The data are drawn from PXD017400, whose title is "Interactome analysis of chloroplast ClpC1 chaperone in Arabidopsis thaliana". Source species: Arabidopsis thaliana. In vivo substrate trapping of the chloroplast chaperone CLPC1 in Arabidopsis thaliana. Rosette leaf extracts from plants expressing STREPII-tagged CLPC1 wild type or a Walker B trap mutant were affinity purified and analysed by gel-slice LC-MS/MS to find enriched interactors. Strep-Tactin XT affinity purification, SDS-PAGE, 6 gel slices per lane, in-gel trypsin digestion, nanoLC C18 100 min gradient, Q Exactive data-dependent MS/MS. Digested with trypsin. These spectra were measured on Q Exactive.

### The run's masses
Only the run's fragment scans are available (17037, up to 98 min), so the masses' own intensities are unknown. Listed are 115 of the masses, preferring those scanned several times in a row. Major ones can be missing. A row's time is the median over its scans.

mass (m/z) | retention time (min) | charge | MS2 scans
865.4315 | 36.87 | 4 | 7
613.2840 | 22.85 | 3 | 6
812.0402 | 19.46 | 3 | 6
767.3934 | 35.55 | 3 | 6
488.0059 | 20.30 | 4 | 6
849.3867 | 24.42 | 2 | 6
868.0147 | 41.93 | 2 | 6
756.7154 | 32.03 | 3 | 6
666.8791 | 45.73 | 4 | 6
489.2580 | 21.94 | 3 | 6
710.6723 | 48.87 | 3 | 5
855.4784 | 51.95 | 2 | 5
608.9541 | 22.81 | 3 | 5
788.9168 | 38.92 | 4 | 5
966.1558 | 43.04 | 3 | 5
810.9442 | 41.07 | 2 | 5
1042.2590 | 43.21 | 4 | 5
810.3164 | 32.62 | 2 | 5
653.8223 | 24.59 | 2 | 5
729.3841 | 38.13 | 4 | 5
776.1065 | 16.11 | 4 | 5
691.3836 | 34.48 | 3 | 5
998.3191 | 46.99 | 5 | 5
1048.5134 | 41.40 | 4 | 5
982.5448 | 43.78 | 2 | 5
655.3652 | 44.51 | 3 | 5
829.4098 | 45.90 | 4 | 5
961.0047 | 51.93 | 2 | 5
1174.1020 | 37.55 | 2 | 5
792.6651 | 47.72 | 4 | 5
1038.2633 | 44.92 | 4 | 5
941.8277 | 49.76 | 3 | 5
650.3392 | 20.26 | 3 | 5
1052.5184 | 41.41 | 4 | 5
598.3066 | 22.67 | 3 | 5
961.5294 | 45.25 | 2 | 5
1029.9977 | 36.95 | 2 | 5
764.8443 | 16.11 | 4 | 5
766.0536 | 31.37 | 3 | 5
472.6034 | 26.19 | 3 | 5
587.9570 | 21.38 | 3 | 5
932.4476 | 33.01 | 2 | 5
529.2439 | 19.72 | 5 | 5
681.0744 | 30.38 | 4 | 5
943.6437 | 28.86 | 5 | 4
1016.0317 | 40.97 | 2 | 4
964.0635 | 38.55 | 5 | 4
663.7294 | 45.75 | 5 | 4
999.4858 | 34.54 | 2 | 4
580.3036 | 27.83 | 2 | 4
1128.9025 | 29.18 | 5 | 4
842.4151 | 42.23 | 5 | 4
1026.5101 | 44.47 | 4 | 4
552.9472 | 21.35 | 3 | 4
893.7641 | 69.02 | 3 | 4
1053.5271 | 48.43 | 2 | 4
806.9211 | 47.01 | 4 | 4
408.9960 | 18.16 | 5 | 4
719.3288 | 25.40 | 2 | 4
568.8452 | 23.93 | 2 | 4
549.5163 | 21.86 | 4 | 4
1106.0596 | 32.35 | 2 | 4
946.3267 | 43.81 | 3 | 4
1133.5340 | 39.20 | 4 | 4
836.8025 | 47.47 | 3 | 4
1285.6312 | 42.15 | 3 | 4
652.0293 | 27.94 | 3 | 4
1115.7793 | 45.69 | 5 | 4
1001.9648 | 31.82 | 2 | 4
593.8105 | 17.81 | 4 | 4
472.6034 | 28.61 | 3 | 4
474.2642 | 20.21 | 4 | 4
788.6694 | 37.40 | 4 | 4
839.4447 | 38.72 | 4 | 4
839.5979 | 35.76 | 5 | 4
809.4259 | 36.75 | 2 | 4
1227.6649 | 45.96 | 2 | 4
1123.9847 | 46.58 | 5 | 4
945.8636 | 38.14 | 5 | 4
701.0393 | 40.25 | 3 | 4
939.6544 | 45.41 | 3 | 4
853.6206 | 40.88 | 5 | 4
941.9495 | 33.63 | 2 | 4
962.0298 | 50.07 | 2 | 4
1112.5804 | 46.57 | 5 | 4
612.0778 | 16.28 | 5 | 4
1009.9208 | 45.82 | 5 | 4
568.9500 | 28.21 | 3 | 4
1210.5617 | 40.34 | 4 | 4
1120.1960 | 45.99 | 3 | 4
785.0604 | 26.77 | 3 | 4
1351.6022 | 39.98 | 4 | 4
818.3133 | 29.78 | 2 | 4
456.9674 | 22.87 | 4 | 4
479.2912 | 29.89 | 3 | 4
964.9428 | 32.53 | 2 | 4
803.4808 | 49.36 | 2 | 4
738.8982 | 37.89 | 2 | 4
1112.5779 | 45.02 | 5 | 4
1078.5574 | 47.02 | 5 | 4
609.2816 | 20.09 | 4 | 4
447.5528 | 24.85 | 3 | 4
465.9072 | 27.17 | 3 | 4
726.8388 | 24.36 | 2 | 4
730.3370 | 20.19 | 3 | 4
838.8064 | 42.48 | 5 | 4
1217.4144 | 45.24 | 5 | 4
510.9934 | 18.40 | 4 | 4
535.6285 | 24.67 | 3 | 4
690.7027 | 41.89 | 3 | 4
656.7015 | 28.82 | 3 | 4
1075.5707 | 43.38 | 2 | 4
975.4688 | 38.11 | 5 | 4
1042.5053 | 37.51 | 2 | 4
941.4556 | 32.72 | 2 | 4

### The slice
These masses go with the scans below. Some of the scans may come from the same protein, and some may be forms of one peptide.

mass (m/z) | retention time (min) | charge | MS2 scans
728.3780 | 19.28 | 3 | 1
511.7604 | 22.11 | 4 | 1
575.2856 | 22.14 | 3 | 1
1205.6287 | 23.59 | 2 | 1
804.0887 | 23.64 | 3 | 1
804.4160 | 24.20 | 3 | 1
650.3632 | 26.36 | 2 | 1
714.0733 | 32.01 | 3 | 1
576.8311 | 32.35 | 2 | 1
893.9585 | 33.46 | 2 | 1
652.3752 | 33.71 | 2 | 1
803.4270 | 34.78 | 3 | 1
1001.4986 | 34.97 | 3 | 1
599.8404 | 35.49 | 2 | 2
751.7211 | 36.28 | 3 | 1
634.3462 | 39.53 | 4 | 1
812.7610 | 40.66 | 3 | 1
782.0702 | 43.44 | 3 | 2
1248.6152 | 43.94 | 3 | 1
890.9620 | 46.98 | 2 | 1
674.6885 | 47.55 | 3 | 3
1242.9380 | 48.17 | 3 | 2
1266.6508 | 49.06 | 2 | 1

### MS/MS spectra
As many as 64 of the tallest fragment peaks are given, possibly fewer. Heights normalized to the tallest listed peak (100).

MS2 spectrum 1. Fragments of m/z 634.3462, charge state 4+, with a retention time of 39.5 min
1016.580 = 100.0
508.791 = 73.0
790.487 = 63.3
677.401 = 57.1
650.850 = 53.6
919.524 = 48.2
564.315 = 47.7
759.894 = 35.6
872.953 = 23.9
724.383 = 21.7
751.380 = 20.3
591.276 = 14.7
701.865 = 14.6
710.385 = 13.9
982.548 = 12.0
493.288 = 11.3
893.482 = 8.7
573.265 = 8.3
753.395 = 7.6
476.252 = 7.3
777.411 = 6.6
Peptide: KQQKQNNIFNGFAPEILAQAFK, 0.90
From: 12S seed storage protein CRB (CRB, P15456)
Peak identities: 476.252 = y4-NH3, 508.791 = y9 2+, 564.315 = y5, 650.850 = b11 2+, 677.401 = y6, 724.383 = b12 2+, 751.380 = b13-NH3 2+, 759.894 = b13 2+, 790.487 = y7, 872.953 = b15 2+, 919.524 = y8, 982.548 = b8, 1016.580 = y9

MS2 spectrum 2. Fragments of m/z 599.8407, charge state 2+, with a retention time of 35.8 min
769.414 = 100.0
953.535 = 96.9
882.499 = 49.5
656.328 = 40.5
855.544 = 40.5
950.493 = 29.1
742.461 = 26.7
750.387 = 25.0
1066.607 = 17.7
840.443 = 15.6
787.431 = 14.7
Peptide: KDSPLDIIAIN, 0.99
From: Glyceraldehyde-3-phosphate dehydrogenase GAPA1, chloroplastic (GAPA1, P25856)
Peak identities: 656.328 = b6, 769.414 = b7, 882.499 = b8, 953.535 = b9

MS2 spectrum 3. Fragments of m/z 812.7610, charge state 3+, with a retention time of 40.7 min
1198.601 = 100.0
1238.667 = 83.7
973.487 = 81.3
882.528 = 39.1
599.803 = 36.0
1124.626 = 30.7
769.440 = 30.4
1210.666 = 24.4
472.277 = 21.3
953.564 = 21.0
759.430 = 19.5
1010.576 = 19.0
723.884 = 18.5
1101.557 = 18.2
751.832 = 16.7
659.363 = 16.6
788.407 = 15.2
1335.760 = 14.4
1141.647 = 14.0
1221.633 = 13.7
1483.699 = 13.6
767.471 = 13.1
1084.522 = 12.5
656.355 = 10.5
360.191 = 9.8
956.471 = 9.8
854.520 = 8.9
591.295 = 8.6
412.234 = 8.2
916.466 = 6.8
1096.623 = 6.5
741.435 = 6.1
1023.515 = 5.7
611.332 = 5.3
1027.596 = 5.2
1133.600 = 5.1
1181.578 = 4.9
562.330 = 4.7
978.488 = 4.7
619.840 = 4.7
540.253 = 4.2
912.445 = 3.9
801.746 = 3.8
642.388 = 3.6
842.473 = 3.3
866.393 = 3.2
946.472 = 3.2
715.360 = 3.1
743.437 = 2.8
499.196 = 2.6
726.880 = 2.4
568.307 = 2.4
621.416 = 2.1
Peptide: [+27.9949]-NLRPFLIAGNNPQGQEWLQGR, 0.80
From: 12S seed storage protein CRB (CRB, P15456), if the peptide is right
Peak identities: 412.234 = b3, 591.295 = y10-NH3 2+, 599.803 = y10 2+, 611.332 = b11-NH3 2+, 619.840 = b11 2+, 656.355 = b5, 659.363 = y5, 723.884 = b13-NH3 2+, 769.440 = b6, 788.407 = y6, 882.528 = b7, 916.466 = y7, 953.564 = b8, 956.471 = y8-NH3, 973.487 = y8, 1010.576 = b9, 1084.522 = y9-NH3, 1096.623 = a10, 1101.557 = y9, 1124.626 = b10, 1181.578 = y10-NH3, 1198.601 = y10, 1210.666 = a11, 1221.633 = b11-NH3, 1238.667 = b11, 1483.699 = y13

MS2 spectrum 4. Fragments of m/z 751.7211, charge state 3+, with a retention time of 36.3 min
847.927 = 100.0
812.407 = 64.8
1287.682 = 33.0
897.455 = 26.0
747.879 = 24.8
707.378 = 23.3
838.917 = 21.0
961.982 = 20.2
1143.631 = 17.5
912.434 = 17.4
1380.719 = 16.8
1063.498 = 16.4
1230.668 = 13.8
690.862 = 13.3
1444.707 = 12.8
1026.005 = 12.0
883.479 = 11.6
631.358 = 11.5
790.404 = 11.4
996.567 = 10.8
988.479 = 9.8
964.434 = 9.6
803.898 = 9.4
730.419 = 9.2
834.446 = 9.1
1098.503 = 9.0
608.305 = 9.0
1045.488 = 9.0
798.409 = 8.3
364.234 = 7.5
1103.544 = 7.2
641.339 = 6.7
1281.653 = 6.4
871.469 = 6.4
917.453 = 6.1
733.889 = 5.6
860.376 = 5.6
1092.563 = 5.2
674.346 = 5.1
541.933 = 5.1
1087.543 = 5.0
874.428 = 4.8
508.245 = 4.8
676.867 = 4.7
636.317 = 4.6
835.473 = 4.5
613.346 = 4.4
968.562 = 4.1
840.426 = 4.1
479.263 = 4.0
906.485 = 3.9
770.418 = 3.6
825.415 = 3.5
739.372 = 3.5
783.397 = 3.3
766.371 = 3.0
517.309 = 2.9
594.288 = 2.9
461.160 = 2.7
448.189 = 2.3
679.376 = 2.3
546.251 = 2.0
Peptide: LHLDEVKPEGYVNEAVEQIA, 0.99
From: At1g15730/F7H2_7 (At1g15730, Q9LMR1)
Peak identities: 364.234 = b3, 479.263 = b4, 608.305 = b5, 641.339 = b11 2+, 679.376 = a6, 690.862 = b12 2+, 707.378 = b6, 739.372 = b13-NH3 2+, 747.879 = b13 2+, 803.898 = b14-NH3 2+, 812.407 = b14 2+, 835.473 = b7, 838.917 = b15-H2O 2+, 847.927 = b15 2+, 897.455 = b16 2+, 961.982 = b17 2+, 1026.005 = b18 2+, 1281.653 = b11, 1380.719 = b12

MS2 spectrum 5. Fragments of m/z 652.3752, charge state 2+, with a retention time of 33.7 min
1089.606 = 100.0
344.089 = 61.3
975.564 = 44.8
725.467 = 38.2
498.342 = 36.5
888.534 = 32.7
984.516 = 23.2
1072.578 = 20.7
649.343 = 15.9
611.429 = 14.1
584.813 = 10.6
Peptide: TLNSYNLPILR, 0.99
From: 12S seed storage protein CRB (CRB, P15456)
Peak identities: 498.342 = y4, 611.429 = y5, 725.467 = y6, 888.534 = y7, 975.564 = y8, 1072.578 = y9-NH3, 1089.606 = y9

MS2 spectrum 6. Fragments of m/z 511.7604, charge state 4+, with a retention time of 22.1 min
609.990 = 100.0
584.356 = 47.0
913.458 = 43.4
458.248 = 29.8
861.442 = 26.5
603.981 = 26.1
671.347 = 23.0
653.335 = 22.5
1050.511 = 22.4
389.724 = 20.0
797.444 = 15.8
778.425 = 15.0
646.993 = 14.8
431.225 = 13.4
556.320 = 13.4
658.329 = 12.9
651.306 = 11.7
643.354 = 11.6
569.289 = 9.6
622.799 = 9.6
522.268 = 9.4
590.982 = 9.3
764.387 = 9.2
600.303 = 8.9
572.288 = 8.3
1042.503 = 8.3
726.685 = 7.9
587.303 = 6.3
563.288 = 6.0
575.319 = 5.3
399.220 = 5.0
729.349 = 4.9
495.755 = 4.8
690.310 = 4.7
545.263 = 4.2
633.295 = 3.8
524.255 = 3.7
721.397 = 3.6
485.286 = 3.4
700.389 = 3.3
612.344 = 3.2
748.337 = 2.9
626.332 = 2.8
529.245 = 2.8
Peptide: SEGGRIEVWDHH[+57.0215]APQLR, 0.35
From: 12S seed storage protein CRB (CRB, P15456), if the peptide is right
Peak identities: 389.724 = y6 2+, 458.248 = y7 2+, 584.356 = y5, 590.982 = y14 3+, 600.303 = b6, 609.990 = y15 3+, 658.329 = y10 2+, 729.349 = b7, 778.425 = y6

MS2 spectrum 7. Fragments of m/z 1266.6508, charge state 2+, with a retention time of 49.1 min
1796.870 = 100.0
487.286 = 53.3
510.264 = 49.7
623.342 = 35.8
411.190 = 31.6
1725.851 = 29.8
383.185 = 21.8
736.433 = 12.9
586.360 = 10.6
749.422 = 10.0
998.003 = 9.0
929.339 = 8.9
Peptide: [-17.0265]-QEGLVLLADEVYQENVYVPDKK, 0.90
From: Alanine aminotransferase 1, mitochondrial (ALAAT1, F4I7I0) (or a close relative)
Peak identities: 411.190 = b4, 487.286 = y4, 510.264 = b5, 586.360 = y5, 623.342 = b6, 736.433 = b7, 749.422 = y6, 1725.851 = y14, 1796.870 = y15

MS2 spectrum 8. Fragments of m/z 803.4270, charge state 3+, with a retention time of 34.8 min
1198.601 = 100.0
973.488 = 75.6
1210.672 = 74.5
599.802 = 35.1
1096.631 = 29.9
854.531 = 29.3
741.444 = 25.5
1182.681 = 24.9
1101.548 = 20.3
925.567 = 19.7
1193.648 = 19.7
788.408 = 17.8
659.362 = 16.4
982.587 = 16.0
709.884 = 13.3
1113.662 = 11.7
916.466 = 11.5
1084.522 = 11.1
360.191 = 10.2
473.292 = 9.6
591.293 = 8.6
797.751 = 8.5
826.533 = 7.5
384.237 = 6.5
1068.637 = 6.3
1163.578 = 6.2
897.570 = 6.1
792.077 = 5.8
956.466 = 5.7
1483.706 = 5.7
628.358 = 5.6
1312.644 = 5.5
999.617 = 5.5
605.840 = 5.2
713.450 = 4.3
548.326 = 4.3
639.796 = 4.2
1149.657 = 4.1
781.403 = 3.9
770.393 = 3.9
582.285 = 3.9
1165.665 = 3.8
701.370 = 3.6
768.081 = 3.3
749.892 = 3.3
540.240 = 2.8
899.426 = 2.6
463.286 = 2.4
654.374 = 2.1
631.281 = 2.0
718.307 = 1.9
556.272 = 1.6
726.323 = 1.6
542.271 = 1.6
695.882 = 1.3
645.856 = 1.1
Peptide: NLRPFLIAGNNPQGQEWLQGR, 0.99
From: 12S seed storage protein CRB (CRB, P15456)
Peak identities: 384.237 = b3, 463.286 = b8 2+, 540.240 = internal-PQGQE, 542.271 = y9-H2O 2+, 591.293 = y10-NH3 2+, 599.802 = y10 2+, 605.840 = b11 2+, 628.358 = b5, 645.856 = b12-NH3 2+, 659.362 = y5, 709.884 = b13-NH3 2+, 713.450 = a6, 726.323 = internal-PQGQEW, 741.444 = b6, 770.393 = y6-H2O, 788.408 = y6, 797.751 = precursor-NH3 3+, 826.533 = a7, 854.531 = b7, 897.570 = a8, 916.466 = y7, 925.567 = b8, 956.466 = y8-NH3, 973.488 = y8, 982.587 = b9, 1068.637 = a10, 1084.522 = y9-NH3, 1096.631 = b10, 1101.548 = y9, 1182.681 = a11, 1193.648 = b11-NH3, 1198.601 = y10, 1210.672 = b11, 1312.644 = y11, 1483.706 = y13

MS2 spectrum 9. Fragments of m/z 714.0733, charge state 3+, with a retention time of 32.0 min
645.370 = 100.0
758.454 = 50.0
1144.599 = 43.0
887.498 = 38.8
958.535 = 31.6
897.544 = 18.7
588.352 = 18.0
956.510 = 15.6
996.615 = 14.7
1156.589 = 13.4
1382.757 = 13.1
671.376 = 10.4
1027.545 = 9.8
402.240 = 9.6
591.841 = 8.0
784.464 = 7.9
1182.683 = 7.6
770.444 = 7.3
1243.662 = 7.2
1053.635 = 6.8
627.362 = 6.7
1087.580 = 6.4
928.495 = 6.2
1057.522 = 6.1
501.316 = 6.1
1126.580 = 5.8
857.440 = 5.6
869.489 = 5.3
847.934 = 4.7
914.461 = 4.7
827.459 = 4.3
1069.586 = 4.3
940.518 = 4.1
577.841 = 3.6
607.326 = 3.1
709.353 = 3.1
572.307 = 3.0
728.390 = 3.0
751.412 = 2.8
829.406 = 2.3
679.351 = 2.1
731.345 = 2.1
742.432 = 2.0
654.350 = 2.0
Peptide: IIVNKTDLVGEAELGSVVQR, 0.99
From: CobW C-terminal domain-containing protein (At1g80480, A0A654ESB2)
Peak identities: 501.316 = y4, 588.352 = y5, 591.841 = b11 2+, 627.362 = b12 2+, 645.370 = y6, 758.454 = y7, 784.464 = b7, 869.489 = y8-H2O, 887.498 = y8, 897.544 = b8, 940.518 = y9-H2O, 958.535 = y9, 996.615 = b9, 1053.635 = b10, 1087.580 = y10, 1126.580 = y11-H2O, 1144.599 = y11, 1182.683 = b11, 1243.662 = y12, 1382.757 = b13

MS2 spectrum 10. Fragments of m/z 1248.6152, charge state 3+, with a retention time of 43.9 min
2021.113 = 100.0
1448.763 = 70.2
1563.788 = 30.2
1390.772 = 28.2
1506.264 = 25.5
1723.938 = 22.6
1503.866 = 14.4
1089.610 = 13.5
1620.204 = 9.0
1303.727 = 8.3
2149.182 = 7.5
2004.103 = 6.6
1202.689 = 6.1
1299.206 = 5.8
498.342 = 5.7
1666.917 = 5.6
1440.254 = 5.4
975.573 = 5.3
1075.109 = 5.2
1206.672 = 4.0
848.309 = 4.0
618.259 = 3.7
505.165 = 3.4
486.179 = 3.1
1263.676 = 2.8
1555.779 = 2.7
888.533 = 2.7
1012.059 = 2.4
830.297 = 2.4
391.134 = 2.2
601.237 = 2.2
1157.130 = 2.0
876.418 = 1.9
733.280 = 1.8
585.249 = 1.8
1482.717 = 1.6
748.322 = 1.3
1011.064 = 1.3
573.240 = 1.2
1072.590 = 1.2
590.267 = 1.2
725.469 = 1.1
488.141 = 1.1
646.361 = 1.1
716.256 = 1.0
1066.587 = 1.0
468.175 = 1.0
Against scan 5, the neutral mass is about 2440.09 Da heavier. The peaks in common include scan 5's y4, y6, y7, y8 and y9.
Peptide: C[+57.0215]TENLDDPSDADVYKPSLGYISTLNSYNLPILR, 0.99
From: 12S seed storage protein CRB (CRB, P15456)
Peak identities: 391.134 = b3, 488.141 = b4-NH3, 498.342 = y4, 505.165 = b4, 585.249 = internal-PSDADV, 601.237 = b5-NH3, 618.259 = b5, 716.256 = b6-NH3, 725.469 = y6, 733.280 = b6, 830.297 = b7-H2O, 848.309 = b7, 888.533 = y7, 975.573 = y8, 1011.064 = y18 2+, 1066.587 = y19-NH3 2+, 1072.590 = y9-NH3, 1075.109 = y19 2+, 1089.610 = y9, 1202.689 = y10, 1263.676 = y22 2+, 1299.206 = y23 2+, 1303.727 = y11, 1390.772 = y12, 1440.254 = y26-NH3 2+, 1448.763 = y26 2+, 1503.866 = y13, 1506.264 = y27 2+, 1563.788 = y28 2+, 1666.917 = y14, 1723.938 = y15, 2004.103 = y18-NH3, 2021.113 = y18, 2149.182 = y19

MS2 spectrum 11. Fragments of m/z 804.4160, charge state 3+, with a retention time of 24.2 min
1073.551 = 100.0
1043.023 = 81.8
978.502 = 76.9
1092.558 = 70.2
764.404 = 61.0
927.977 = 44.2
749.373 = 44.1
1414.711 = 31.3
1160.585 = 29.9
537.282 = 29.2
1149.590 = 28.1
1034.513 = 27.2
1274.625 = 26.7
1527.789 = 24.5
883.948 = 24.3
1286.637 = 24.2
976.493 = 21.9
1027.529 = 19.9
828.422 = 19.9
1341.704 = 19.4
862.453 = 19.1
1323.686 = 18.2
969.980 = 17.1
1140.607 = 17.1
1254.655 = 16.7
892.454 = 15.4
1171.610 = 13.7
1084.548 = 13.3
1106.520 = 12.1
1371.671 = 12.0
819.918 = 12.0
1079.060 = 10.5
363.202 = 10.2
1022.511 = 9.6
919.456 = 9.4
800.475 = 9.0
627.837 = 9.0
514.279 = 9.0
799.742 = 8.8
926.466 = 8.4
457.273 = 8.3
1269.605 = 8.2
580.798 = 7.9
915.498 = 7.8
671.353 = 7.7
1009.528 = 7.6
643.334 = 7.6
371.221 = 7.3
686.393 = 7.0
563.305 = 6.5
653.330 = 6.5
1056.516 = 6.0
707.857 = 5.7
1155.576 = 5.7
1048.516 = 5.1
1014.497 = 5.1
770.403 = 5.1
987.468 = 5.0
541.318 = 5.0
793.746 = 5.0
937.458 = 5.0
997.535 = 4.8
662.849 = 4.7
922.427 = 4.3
Peptide: INVETAQQLQN[+0.9840]QQDNRGNIVK, 0.75; else INVETAQQLQNQQ[+0.9840]DNRGNIVK, 0.15
The doubt is over which residue is modified.
From: 12S seed storage protein CRB (CRB, P15456)
Peak identities (best match): 707.857 = y12 2+, 764.404 = y13 2+, 800.475 = y7, 819.918 = y14-NH3 2+, 828.422 = y14 2+, 883.948 = y15-NH3 2+, 892.454 = y15 2+, 915.498 = y8, 919.456 = y16-NH3 2+, 927.977 = y16 2+, 969.980 = b17 2+, 978.502 = y17 2+, 997.535 = b9, 1034.513 = y18-NH3 2+, 1043.023 = y18 2+, 1092.558 = y19 2+, 1149.590 = y20 2+, 1171.610 = y10, 1269.605 = y11-NH3, 1286.637 = y11, 1414.711 = y12, 1527.789 = y13

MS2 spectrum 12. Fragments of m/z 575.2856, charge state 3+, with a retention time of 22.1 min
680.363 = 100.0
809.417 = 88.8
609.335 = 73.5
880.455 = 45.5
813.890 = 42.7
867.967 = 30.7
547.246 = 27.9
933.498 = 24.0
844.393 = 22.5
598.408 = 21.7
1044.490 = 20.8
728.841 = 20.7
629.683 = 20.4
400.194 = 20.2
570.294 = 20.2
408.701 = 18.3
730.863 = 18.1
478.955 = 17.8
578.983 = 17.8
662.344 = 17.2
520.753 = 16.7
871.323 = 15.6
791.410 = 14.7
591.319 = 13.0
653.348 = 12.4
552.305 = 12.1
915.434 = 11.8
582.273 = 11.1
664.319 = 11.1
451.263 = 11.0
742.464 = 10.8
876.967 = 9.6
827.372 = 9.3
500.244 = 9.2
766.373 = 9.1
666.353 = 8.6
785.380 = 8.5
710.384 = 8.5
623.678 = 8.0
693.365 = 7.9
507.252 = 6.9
Peptide: VTHTNQYAEAGTYLR, 0.90
From: RNA pseudouridine synthase 6, chloroplastic (At4g21770, Q9SVS0)
Peak identities: 451.263 = y3, 552.305 = y4, 591.319 = y5-H2O, 609.335 = y5, 680.363 = y6, 766.373 = b14-H2O 2+, 791.410 = y7-H2O, 809.417 = y7, 827.372 = b7-NH3, 844.393 = b7, 880.455 = y8, 915.434 = b8, 1044.490 = b9

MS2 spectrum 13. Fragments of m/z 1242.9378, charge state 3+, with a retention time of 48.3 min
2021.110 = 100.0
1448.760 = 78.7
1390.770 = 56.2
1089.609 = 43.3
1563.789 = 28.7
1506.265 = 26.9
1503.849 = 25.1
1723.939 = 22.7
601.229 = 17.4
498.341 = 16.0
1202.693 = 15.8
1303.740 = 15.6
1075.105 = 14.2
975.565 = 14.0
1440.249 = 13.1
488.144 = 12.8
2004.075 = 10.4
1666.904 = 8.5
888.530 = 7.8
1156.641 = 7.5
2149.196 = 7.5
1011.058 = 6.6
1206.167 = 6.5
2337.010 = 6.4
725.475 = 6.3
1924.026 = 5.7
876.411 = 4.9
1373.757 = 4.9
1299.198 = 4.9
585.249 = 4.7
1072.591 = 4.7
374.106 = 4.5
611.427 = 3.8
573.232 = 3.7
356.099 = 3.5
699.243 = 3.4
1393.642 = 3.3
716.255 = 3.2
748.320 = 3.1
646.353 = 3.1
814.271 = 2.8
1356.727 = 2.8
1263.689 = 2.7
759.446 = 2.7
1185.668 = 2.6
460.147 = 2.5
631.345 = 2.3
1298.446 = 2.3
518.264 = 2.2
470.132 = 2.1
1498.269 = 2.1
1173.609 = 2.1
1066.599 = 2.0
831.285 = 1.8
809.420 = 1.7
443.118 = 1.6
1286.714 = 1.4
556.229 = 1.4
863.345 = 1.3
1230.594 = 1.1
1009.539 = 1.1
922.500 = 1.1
Relative to scan 10, this peptide measures about 17.03 Da lighter. Recurring here: that scan's y18 2+, y19, y19 2+, y22 2+, y23 2+, y26 2+, y27 2+ and y28 2+. Shifted by that mass: scan 10's b3 to 374.106, b4 to 488.144, b5 to 601.229, b6 to 716.255, b7 to 831.285.
Peptide: C[+39.9949]TENLDDPSDADVYKPSLGYISTLNSYNLPILR, 0.70
From: 12S seed storage protein CRB (CRB, P15456), if the peptide is right
Peak identities: 374.106 = b3, 460.147 = a4, 470.132 = b4-H2O, 488.144 = b4, 498.341 = y4, 518.264 = internal-PSLGY, 573.232 = a5, 585.249 = internal-PSDADV, 601.229 = b5, 611.427 = y5, 631.345 = internal-PSLGYI, 716.255 = b6, 725.475 = y6, 831.285 = b7, 888.530 = y7, 975.565 = y8, 1011.058 = y18 2+, 1066.599 = y19-NH3 2+, 1072.591 = y9-NH3, 1075.105 = y19 2+, 1089.609 = y9, 1156.641 = y20 2+, 1185.668 = y10-NH3, 1202.693 = y10, 1206.167 = y21 2+, 1263.689 = y22 2+, 1286.714 = y11-NH3, 1298.446 = b12-H2O, 1299.198 = y23 2+, 1303.740 = y11, 1356.727 = y24 2+, 1373.757 = y12-NH3, 1390.770 = y12, 1440.249 = y26-NH3 2+, 1448.760 = y26 2+, 1503.849 = y13, 1506.265 = y27 2+, 1563.789 = y28 2+, 1666.904 = y14, 1723.939 = y15, 2004.075 = y18-NH3, 2021.110 = y18, 2149.196 = y19, 2337.010 = b21

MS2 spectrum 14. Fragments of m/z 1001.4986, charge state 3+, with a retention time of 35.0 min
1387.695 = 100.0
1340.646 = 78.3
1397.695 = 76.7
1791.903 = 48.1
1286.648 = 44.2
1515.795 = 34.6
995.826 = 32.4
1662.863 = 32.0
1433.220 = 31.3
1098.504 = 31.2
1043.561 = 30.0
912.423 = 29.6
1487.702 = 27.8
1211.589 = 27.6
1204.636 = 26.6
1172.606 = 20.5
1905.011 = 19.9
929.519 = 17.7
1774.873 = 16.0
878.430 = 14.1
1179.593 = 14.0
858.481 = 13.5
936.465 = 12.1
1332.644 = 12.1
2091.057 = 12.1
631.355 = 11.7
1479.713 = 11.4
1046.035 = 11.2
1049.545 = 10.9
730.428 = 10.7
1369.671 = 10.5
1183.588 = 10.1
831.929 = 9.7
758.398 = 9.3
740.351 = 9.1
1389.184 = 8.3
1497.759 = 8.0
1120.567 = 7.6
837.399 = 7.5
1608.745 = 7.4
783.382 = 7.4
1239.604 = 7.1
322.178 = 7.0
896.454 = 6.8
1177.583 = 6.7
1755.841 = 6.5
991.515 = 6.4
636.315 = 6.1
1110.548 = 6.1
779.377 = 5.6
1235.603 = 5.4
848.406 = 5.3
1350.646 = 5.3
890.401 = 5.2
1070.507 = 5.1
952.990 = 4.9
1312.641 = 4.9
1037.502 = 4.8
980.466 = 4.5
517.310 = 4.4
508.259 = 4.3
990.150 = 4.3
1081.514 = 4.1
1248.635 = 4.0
Peptide: HAIGEQFEWIEFKTNENAQVNTLAGR, 0.99
From: 12S seed storage protein CRB (CRB, P15456)
Peak identities: 508.259 = b5, 517.310 = y5, 631.355 = y6, 636.315 = b6, 730.428 = y7, 758.398 = y14 2+, 783.382 = b7, 831.929 = y15 2+, 858.481 = y8, 896.454 = y16 2+, 912.423 = b8, 929.519 = y9, 952.990 = y17 2+, 980.466 = b16 2+, 995.826 = precursor-NH3 3+, 1037.502 = b17 2+, 1043.561 = y10, 1046.035 = y18 2+, 1070.507 = a9, 1098.504 = b9, 1110.548 = y19 2+, 1172.606 = y11, 1177.583 = b20-H2O 2+, 1183.588 = a10, 1211.589 = b10, 1239.604 = y21-NH3 2+, 1286.648 = y12, 1312.641 = y22 2+, 1332.644 = y23-NH3 2+, 1340.646 = b11, 1350.646 = b23 2+, 1369.671 = y13-H2O, 1387.695 = y13, 1389.184 = y24-NH3 2+, 1397.695 = y24 2+, 1433.220 = y25 2+, 1487.702 = b12, 1515.795 = y14, 1662.863 = y15, 1774.873 = y16-NH3, 1791.903 = y16, 1905.011 = y17, 2091.057 = y18

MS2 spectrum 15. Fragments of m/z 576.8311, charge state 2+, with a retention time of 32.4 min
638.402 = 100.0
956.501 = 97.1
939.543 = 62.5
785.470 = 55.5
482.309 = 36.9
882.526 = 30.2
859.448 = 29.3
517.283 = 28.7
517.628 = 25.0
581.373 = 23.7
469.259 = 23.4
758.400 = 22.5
Peptide: VNGPFGVIRPP, 0.99
From: 12S seed storage protein CRB (CRB, P15456)
Peak identities: 482.309 = y4, 581.373 = y5, 638.402 = y6, 785.470 = y7, 882.526 = y8, 939.543 = y9

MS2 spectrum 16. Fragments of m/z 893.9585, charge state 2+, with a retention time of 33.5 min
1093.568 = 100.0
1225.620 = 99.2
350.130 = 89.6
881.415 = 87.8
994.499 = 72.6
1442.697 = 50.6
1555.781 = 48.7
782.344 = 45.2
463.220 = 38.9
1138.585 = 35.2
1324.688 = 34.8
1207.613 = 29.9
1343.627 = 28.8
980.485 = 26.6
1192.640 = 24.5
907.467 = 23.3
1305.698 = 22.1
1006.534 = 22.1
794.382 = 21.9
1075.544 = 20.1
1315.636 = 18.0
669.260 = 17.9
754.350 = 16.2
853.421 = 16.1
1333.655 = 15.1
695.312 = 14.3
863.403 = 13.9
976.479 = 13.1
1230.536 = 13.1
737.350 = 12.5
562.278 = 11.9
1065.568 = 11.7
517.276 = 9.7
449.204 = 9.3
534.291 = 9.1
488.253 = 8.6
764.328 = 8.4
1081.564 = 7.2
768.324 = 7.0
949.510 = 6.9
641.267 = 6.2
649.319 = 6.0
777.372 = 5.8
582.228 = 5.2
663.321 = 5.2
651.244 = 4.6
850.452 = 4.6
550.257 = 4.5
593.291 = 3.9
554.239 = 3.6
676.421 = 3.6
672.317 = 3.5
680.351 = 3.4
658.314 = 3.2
Peptide: GYELVSGGTDNHLVLVN, 0.99
From: Serine hydroxymethyltransferase 1, mitochondrial (SHM1, Q9SZJ5)
Peak identities: 463.220 = b4, 649.319 = b6, 672.317 = b13 2+, 1006.534 = y9-H2O, 1081.564 = y10, 1138.585 = y11, 1207.613 = y12-H2O, 1225.620 = y12, 1230.536 = b12, 1315.636 = a13, 1324.688 = y13, 1343.627 = b13, 1442.697 = b14, 1555.781 = b15

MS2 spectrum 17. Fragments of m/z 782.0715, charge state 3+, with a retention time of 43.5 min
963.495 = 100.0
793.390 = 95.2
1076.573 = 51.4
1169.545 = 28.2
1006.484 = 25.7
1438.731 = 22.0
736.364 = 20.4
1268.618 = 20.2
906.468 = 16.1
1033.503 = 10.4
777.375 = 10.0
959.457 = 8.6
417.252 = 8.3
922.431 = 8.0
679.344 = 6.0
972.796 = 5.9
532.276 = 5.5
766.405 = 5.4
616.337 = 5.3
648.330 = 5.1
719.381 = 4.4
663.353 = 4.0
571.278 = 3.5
Peptide: TKYGNVDLDYVLGIGGFDLER, 0.99
From: CobW C-terminal domain-containing protein (At1g80480, A0A654ESB2)
Peak identities: 417.252 = y3, 532.276 = y4, 663.353 = b6, 679.344 = y5, 736.364 = y6, 793.390 = y7, 906.468 = y8, 963.495 = y9, 1006.484 = b9, 1076.573 = y10, 1169.545 = b10, 1268.618 = b11, 1438.731 = b13

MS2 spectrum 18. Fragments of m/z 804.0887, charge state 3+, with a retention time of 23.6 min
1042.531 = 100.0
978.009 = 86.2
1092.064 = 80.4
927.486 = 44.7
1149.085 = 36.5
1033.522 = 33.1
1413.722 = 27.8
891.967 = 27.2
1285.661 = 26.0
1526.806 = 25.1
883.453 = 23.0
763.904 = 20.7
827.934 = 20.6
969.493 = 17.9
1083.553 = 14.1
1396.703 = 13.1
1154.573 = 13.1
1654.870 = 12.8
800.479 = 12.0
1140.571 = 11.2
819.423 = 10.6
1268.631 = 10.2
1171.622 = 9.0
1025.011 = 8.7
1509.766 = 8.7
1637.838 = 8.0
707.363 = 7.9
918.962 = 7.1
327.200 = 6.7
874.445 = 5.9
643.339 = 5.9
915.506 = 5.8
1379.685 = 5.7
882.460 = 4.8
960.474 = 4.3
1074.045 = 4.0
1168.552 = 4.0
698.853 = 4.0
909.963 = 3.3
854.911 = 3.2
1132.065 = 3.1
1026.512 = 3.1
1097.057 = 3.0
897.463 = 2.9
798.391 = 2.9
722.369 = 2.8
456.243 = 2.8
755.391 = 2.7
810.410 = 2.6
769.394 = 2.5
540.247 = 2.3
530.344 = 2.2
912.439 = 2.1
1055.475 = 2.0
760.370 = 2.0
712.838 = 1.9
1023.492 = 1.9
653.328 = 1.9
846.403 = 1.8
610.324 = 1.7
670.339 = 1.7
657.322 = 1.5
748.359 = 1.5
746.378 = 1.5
Peptide: INVETAQQLQNQQDNRGNIVK, 0.99
From: 12S seed storage protein CRB (CRB, P15456)
Peak identities: 327.200 = b3, 456.243 = b4, 610.324 = b6-H2O, 643.339 = y11 2+, 698.853 = y12-NH3 2+, 707.363 = y12 2+, 755.391 = y13-NH3 2+, 763.904 = y13 2+, 800.479 = y7, 819.423 = y14-NH3 2+, 827.934 = y14 2+, 883.453 = y15-NH3 2+, 891.967 = y15 2+, 915.506 = y8, 918.962 = y16-NH3 2+, 927.486 = y16 2+, 960.474 = b17-H2O 2+, 969.493 = b17 2+, 978.009 = y17 2+, 1026.512 = b18 2+, 1033.522 = y18-H2O 2+, 1042.531 = y18 2+, 1074.045 = b19-H2O 2+, 1083.553 = y19-NH3 2+, 1092.064 = y19 2+, 1140.571 = y20-NH3 2+, 1149.085 = y20 2+, 1171.622 = y10, 1268.631 = y11-NH3, 1285.661 = y11, 1396.703 = y12-NH3, 1413.722 = y12, 1509.766 = y13-NH3, 1526.806 = y13, 1637.838 = y14-NH3, 1654.870 = y14

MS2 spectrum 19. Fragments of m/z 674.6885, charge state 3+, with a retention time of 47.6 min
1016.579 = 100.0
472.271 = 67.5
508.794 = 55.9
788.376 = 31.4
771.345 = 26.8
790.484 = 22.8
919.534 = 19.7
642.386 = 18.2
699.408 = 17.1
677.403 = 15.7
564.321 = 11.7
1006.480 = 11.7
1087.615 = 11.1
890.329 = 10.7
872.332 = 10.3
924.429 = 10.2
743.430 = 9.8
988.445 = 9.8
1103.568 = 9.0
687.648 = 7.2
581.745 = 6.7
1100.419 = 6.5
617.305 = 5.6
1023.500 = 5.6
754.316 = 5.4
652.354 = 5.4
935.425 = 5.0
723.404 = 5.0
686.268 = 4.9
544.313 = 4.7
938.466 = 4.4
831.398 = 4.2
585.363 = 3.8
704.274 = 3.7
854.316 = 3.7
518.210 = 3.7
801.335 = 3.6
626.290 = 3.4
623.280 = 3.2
Relative to scan 1, this peptide measures about 512.31 Da lighter. The peaks in common include scan 1's y5, y6, y7, y8, y9 and y9 2+.
Peptide: QNNIFNGFAPEILAQAFK, 0.90
From: 12S seed storage protein CRB (CRB, P15456)
Peak identities: 508.794 = y9 2+, 544.313 = y10 2+, 564.321 = y5, 617.305 = b5, 677.403 = y6, 771.345 = b7-NH3, 788.376 = b7, 790.484 = y7, 919.534 = y8, 935.425 = b8, 1006.480 = b9, 1016.579 = y9, 1087.615 = y10

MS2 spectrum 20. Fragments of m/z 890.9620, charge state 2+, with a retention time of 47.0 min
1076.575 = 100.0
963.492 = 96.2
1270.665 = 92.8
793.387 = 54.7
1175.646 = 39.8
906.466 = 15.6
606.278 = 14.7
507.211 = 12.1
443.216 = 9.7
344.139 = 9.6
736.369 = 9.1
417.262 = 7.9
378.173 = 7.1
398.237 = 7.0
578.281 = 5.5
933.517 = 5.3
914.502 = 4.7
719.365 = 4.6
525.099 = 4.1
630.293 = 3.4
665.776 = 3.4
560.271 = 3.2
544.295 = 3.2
Against scan 17, this peptide measures about 563.28 Da lighter. Shared peaks include that scan's y6, y7, y8, y9 and y10.
Peptide: VDLDYVLGIGGFDLER, 0.90
From: CobW C-terminal domain-containing protein (At1g80480, A0A654ESB2)
Peak identities: 443.216 = b4, 507.211 = internal-DLDY, 578.281 = a5, 606.278 = b5, 736.369 = y6, 793.387 = y7, 906.466 = y8, 963.492 = y9, 1076.575 = y10, 1175.646 = y11

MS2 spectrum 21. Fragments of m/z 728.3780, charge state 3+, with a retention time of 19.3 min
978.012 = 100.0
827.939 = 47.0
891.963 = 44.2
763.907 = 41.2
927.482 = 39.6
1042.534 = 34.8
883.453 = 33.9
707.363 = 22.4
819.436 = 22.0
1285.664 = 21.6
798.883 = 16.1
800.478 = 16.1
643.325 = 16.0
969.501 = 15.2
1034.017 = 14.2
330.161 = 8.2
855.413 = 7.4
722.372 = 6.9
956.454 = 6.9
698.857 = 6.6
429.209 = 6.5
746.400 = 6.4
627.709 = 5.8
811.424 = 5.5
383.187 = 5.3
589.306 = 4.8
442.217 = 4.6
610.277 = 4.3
Relative to scan 18, this peptide measures about 227.13 Da lighter. Recurring here: that scan's y11 2+, y12 2+, y13 2+, y14 2+, y15 2+, y16 2+, y17 2+ and y18 2+.
Peptide: VETAQQLQNQQDNRGNIVK, 0.99
From: 12S seed storage protein CRB (CRB, P15456)
Peak identities: 330.161 = b3, 383.187 = b4-H2O, 429.209 = internal-TAQQ, 442.217 = internal-NRGN, 643.325 = y11 2+, 698.857 = y12-NH3 2+, 707.363 = y12 2+, 722.372 = precursor-H2O 3+, 763.907 = y13 2+, 800.478 = y7, 819.436 = y14-NH3 2+, 827.939 = y14 2+, 883.453 = y15-NH3 2+, 891.963 = y15 2+, 927.482 = y16 2+, 969.501 = y17-NH3 2+, 978.012 = y17 2+, 1034.017 = y18-NH3 2+, 1042.534 = y18 2+, 1285.664 = y11

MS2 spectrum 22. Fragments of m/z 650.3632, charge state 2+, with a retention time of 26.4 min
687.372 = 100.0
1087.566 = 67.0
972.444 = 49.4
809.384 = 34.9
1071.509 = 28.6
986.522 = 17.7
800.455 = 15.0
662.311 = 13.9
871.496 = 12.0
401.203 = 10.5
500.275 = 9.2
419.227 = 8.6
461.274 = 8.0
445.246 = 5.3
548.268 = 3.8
Peptide: VITDAIPETVGGK, 0.99
From: Delta-1-pyrroline-5-carboxylate synthase A (P5CSA, P54887) (or a close relative)
Peak identities: 401.203 = internal-ITDA, 461.274 = y5, 500.275 = b5, 687.372 = y7, 800.455 = y8, 871.496 = y9, 986.522 = y10, 1087.566 = y11
Looks chimeric with: INVYFNEASGGK, charge 2, m/z 649.82; its peaks: 419.227 = y5, 548.268 = y6, 662.311 = y7, 809.384 = y8, 972.444 = y9

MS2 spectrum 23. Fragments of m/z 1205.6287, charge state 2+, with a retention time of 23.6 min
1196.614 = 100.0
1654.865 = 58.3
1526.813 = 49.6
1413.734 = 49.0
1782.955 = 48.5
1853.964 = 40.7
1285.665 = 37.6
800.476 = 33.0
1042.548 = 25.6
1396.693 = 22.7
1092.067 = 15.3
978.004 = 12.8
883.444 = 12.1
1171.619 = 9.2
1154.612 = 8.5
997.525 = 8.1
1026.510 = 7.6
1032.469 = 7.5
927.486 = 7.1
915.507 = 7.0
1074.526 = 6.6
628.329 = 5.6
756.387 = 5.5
Same neutral mass as scan 18, at another charge and at about the same time. Shared peaks include scan 18's y10, y11, y12, y13, y14, y16 2+, y17 2+ and y19 2+.
Peptide: INVETAQQLQNQQDNRGNIVK, 0.99
From: 12S seed storage protein CRB (CRB, P15456)
Peak identities: 628.329 = b6, 756.387 = b7, 800.476 = y7, 883.444 = y15-NH3 2+, 915.507 = y8, 927.486 = y16 2+, 978.004 = y17 2+, 997.525 = b9, 1026.510 = b18 2+, 1074.526 = b19-NH3 2+, 1092.067 = y19 2+, 1154.612 = y10-NH3, 1171.619 = y10, 1196.614 = precursor-H2O 2+, 1285.665 = y11, 1396.693 = y12-NH3, 1413.734 = y12, 1526.813 = y13, 1654.865 = y14, 1782.955 = y15, 1853.964 = y16

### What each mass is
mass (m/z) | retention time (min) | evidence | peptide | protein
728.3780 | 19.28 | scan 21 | VETAQQLQNQQDNRGNIVK | CRB
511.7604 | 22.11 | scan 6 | SEGGRIEVWDHH[+57.0215]APQLR (only a guess) | CRB, if the peptide is right
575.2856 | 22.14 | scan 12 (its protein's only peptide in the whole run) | VTHTNQYAEAGTYLR | At4g21770 (rests on one peptide)
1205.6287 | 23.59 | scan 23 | INVETAQQLQNQQDNRGNIVK | CRB
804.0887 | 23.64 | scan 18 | INVETAQQLQNQQDNRGNIVK | CRB
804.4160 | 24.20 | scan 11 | INVETAQQLQN[+0.9840]QQDNRGNIVK (site uncertain) | CRB
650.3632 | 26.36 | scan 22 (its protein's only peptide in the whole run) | VITDAIPETVGGK | P5CSA (or a close relative) (rests on one peptide)
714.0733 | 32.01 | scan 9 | IIVNKTDLVGEAELGSVVQR | CobW C-terminal domain-containing protein (A0A654ESB2)
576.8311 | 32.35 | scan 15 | VNGPFGVIRPP | CRB
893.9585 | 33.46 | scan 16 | GYELVSGGTDNHLVLVN | SHM1
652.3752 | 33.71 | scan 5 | TLNSYNLPILR | CRB
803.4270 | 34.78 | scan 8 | NLRPFLIAGNNPQGQEWLQGR | CRB
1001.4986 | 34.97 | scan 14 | HAIGEQFEWIEFKTNENAQVNTLAGR | CRB
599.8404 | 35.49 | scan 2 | KDSPLDIIAIN | GAPA1
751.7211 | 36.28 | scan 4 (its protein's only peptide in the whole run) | LHLDEVKPEGYVNEAVEQIA | At1g15730/F7H2_7 (Q9LMR1) (rests on one peptide)
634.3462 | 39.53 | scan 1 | KQQKQNNIFNGFAPEILAQAFK | CRB
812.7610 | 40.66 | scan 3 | [+27.9949]-NLRPFLIAGNNPQGQEWLQGR (uncertain) | CRB, if the peptide is right
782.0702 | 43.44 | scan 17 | TKYGNVDLDYVLGIGGFDLER | CobW C-terminal domain-containing protein (A0A654ESB2)
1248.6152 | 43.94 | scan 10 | C[+57.0215]TENLDDPSDADVYKPSLGYISTLNSYNLPILR | CRB
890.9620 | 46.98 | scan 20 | VDLDYVLGIGGFDLER | CobW C-terminal domain-containing protein (A0A654ESB2)
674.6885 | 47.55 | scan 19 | QNNIFNGFAPEILAQAFK | CRB
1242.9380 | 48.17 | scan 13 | C[+39.9949]TENLDDPSDADVYKPSLGYISTLNSYNLPILR (uncertain) | CRB, if the peptide is right
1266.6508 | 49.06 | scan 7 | [-17.0265]-QEGLVLLADEVYQENVYVPDKK | ALAAT1 (or a close relative)

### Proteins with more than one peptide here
- Scans 1, 5, 8, 10, 11, 14, 15, 18, 19, 21 and 23: 9 peptides of 12S seed storage protein CRB (CRB, P15456). These scans cover residues 180-254, 280-312 and 382-407 of its 455 residues. Scans 3, 6 and 13 may belong here too.
- Scans 9, 17 and 20: 3 peptides of CobW C-terminal domain-containing protein (At1g80480, A0A654ESB2). These scans cover residues 246-265 and 278-298 of its 444 residues.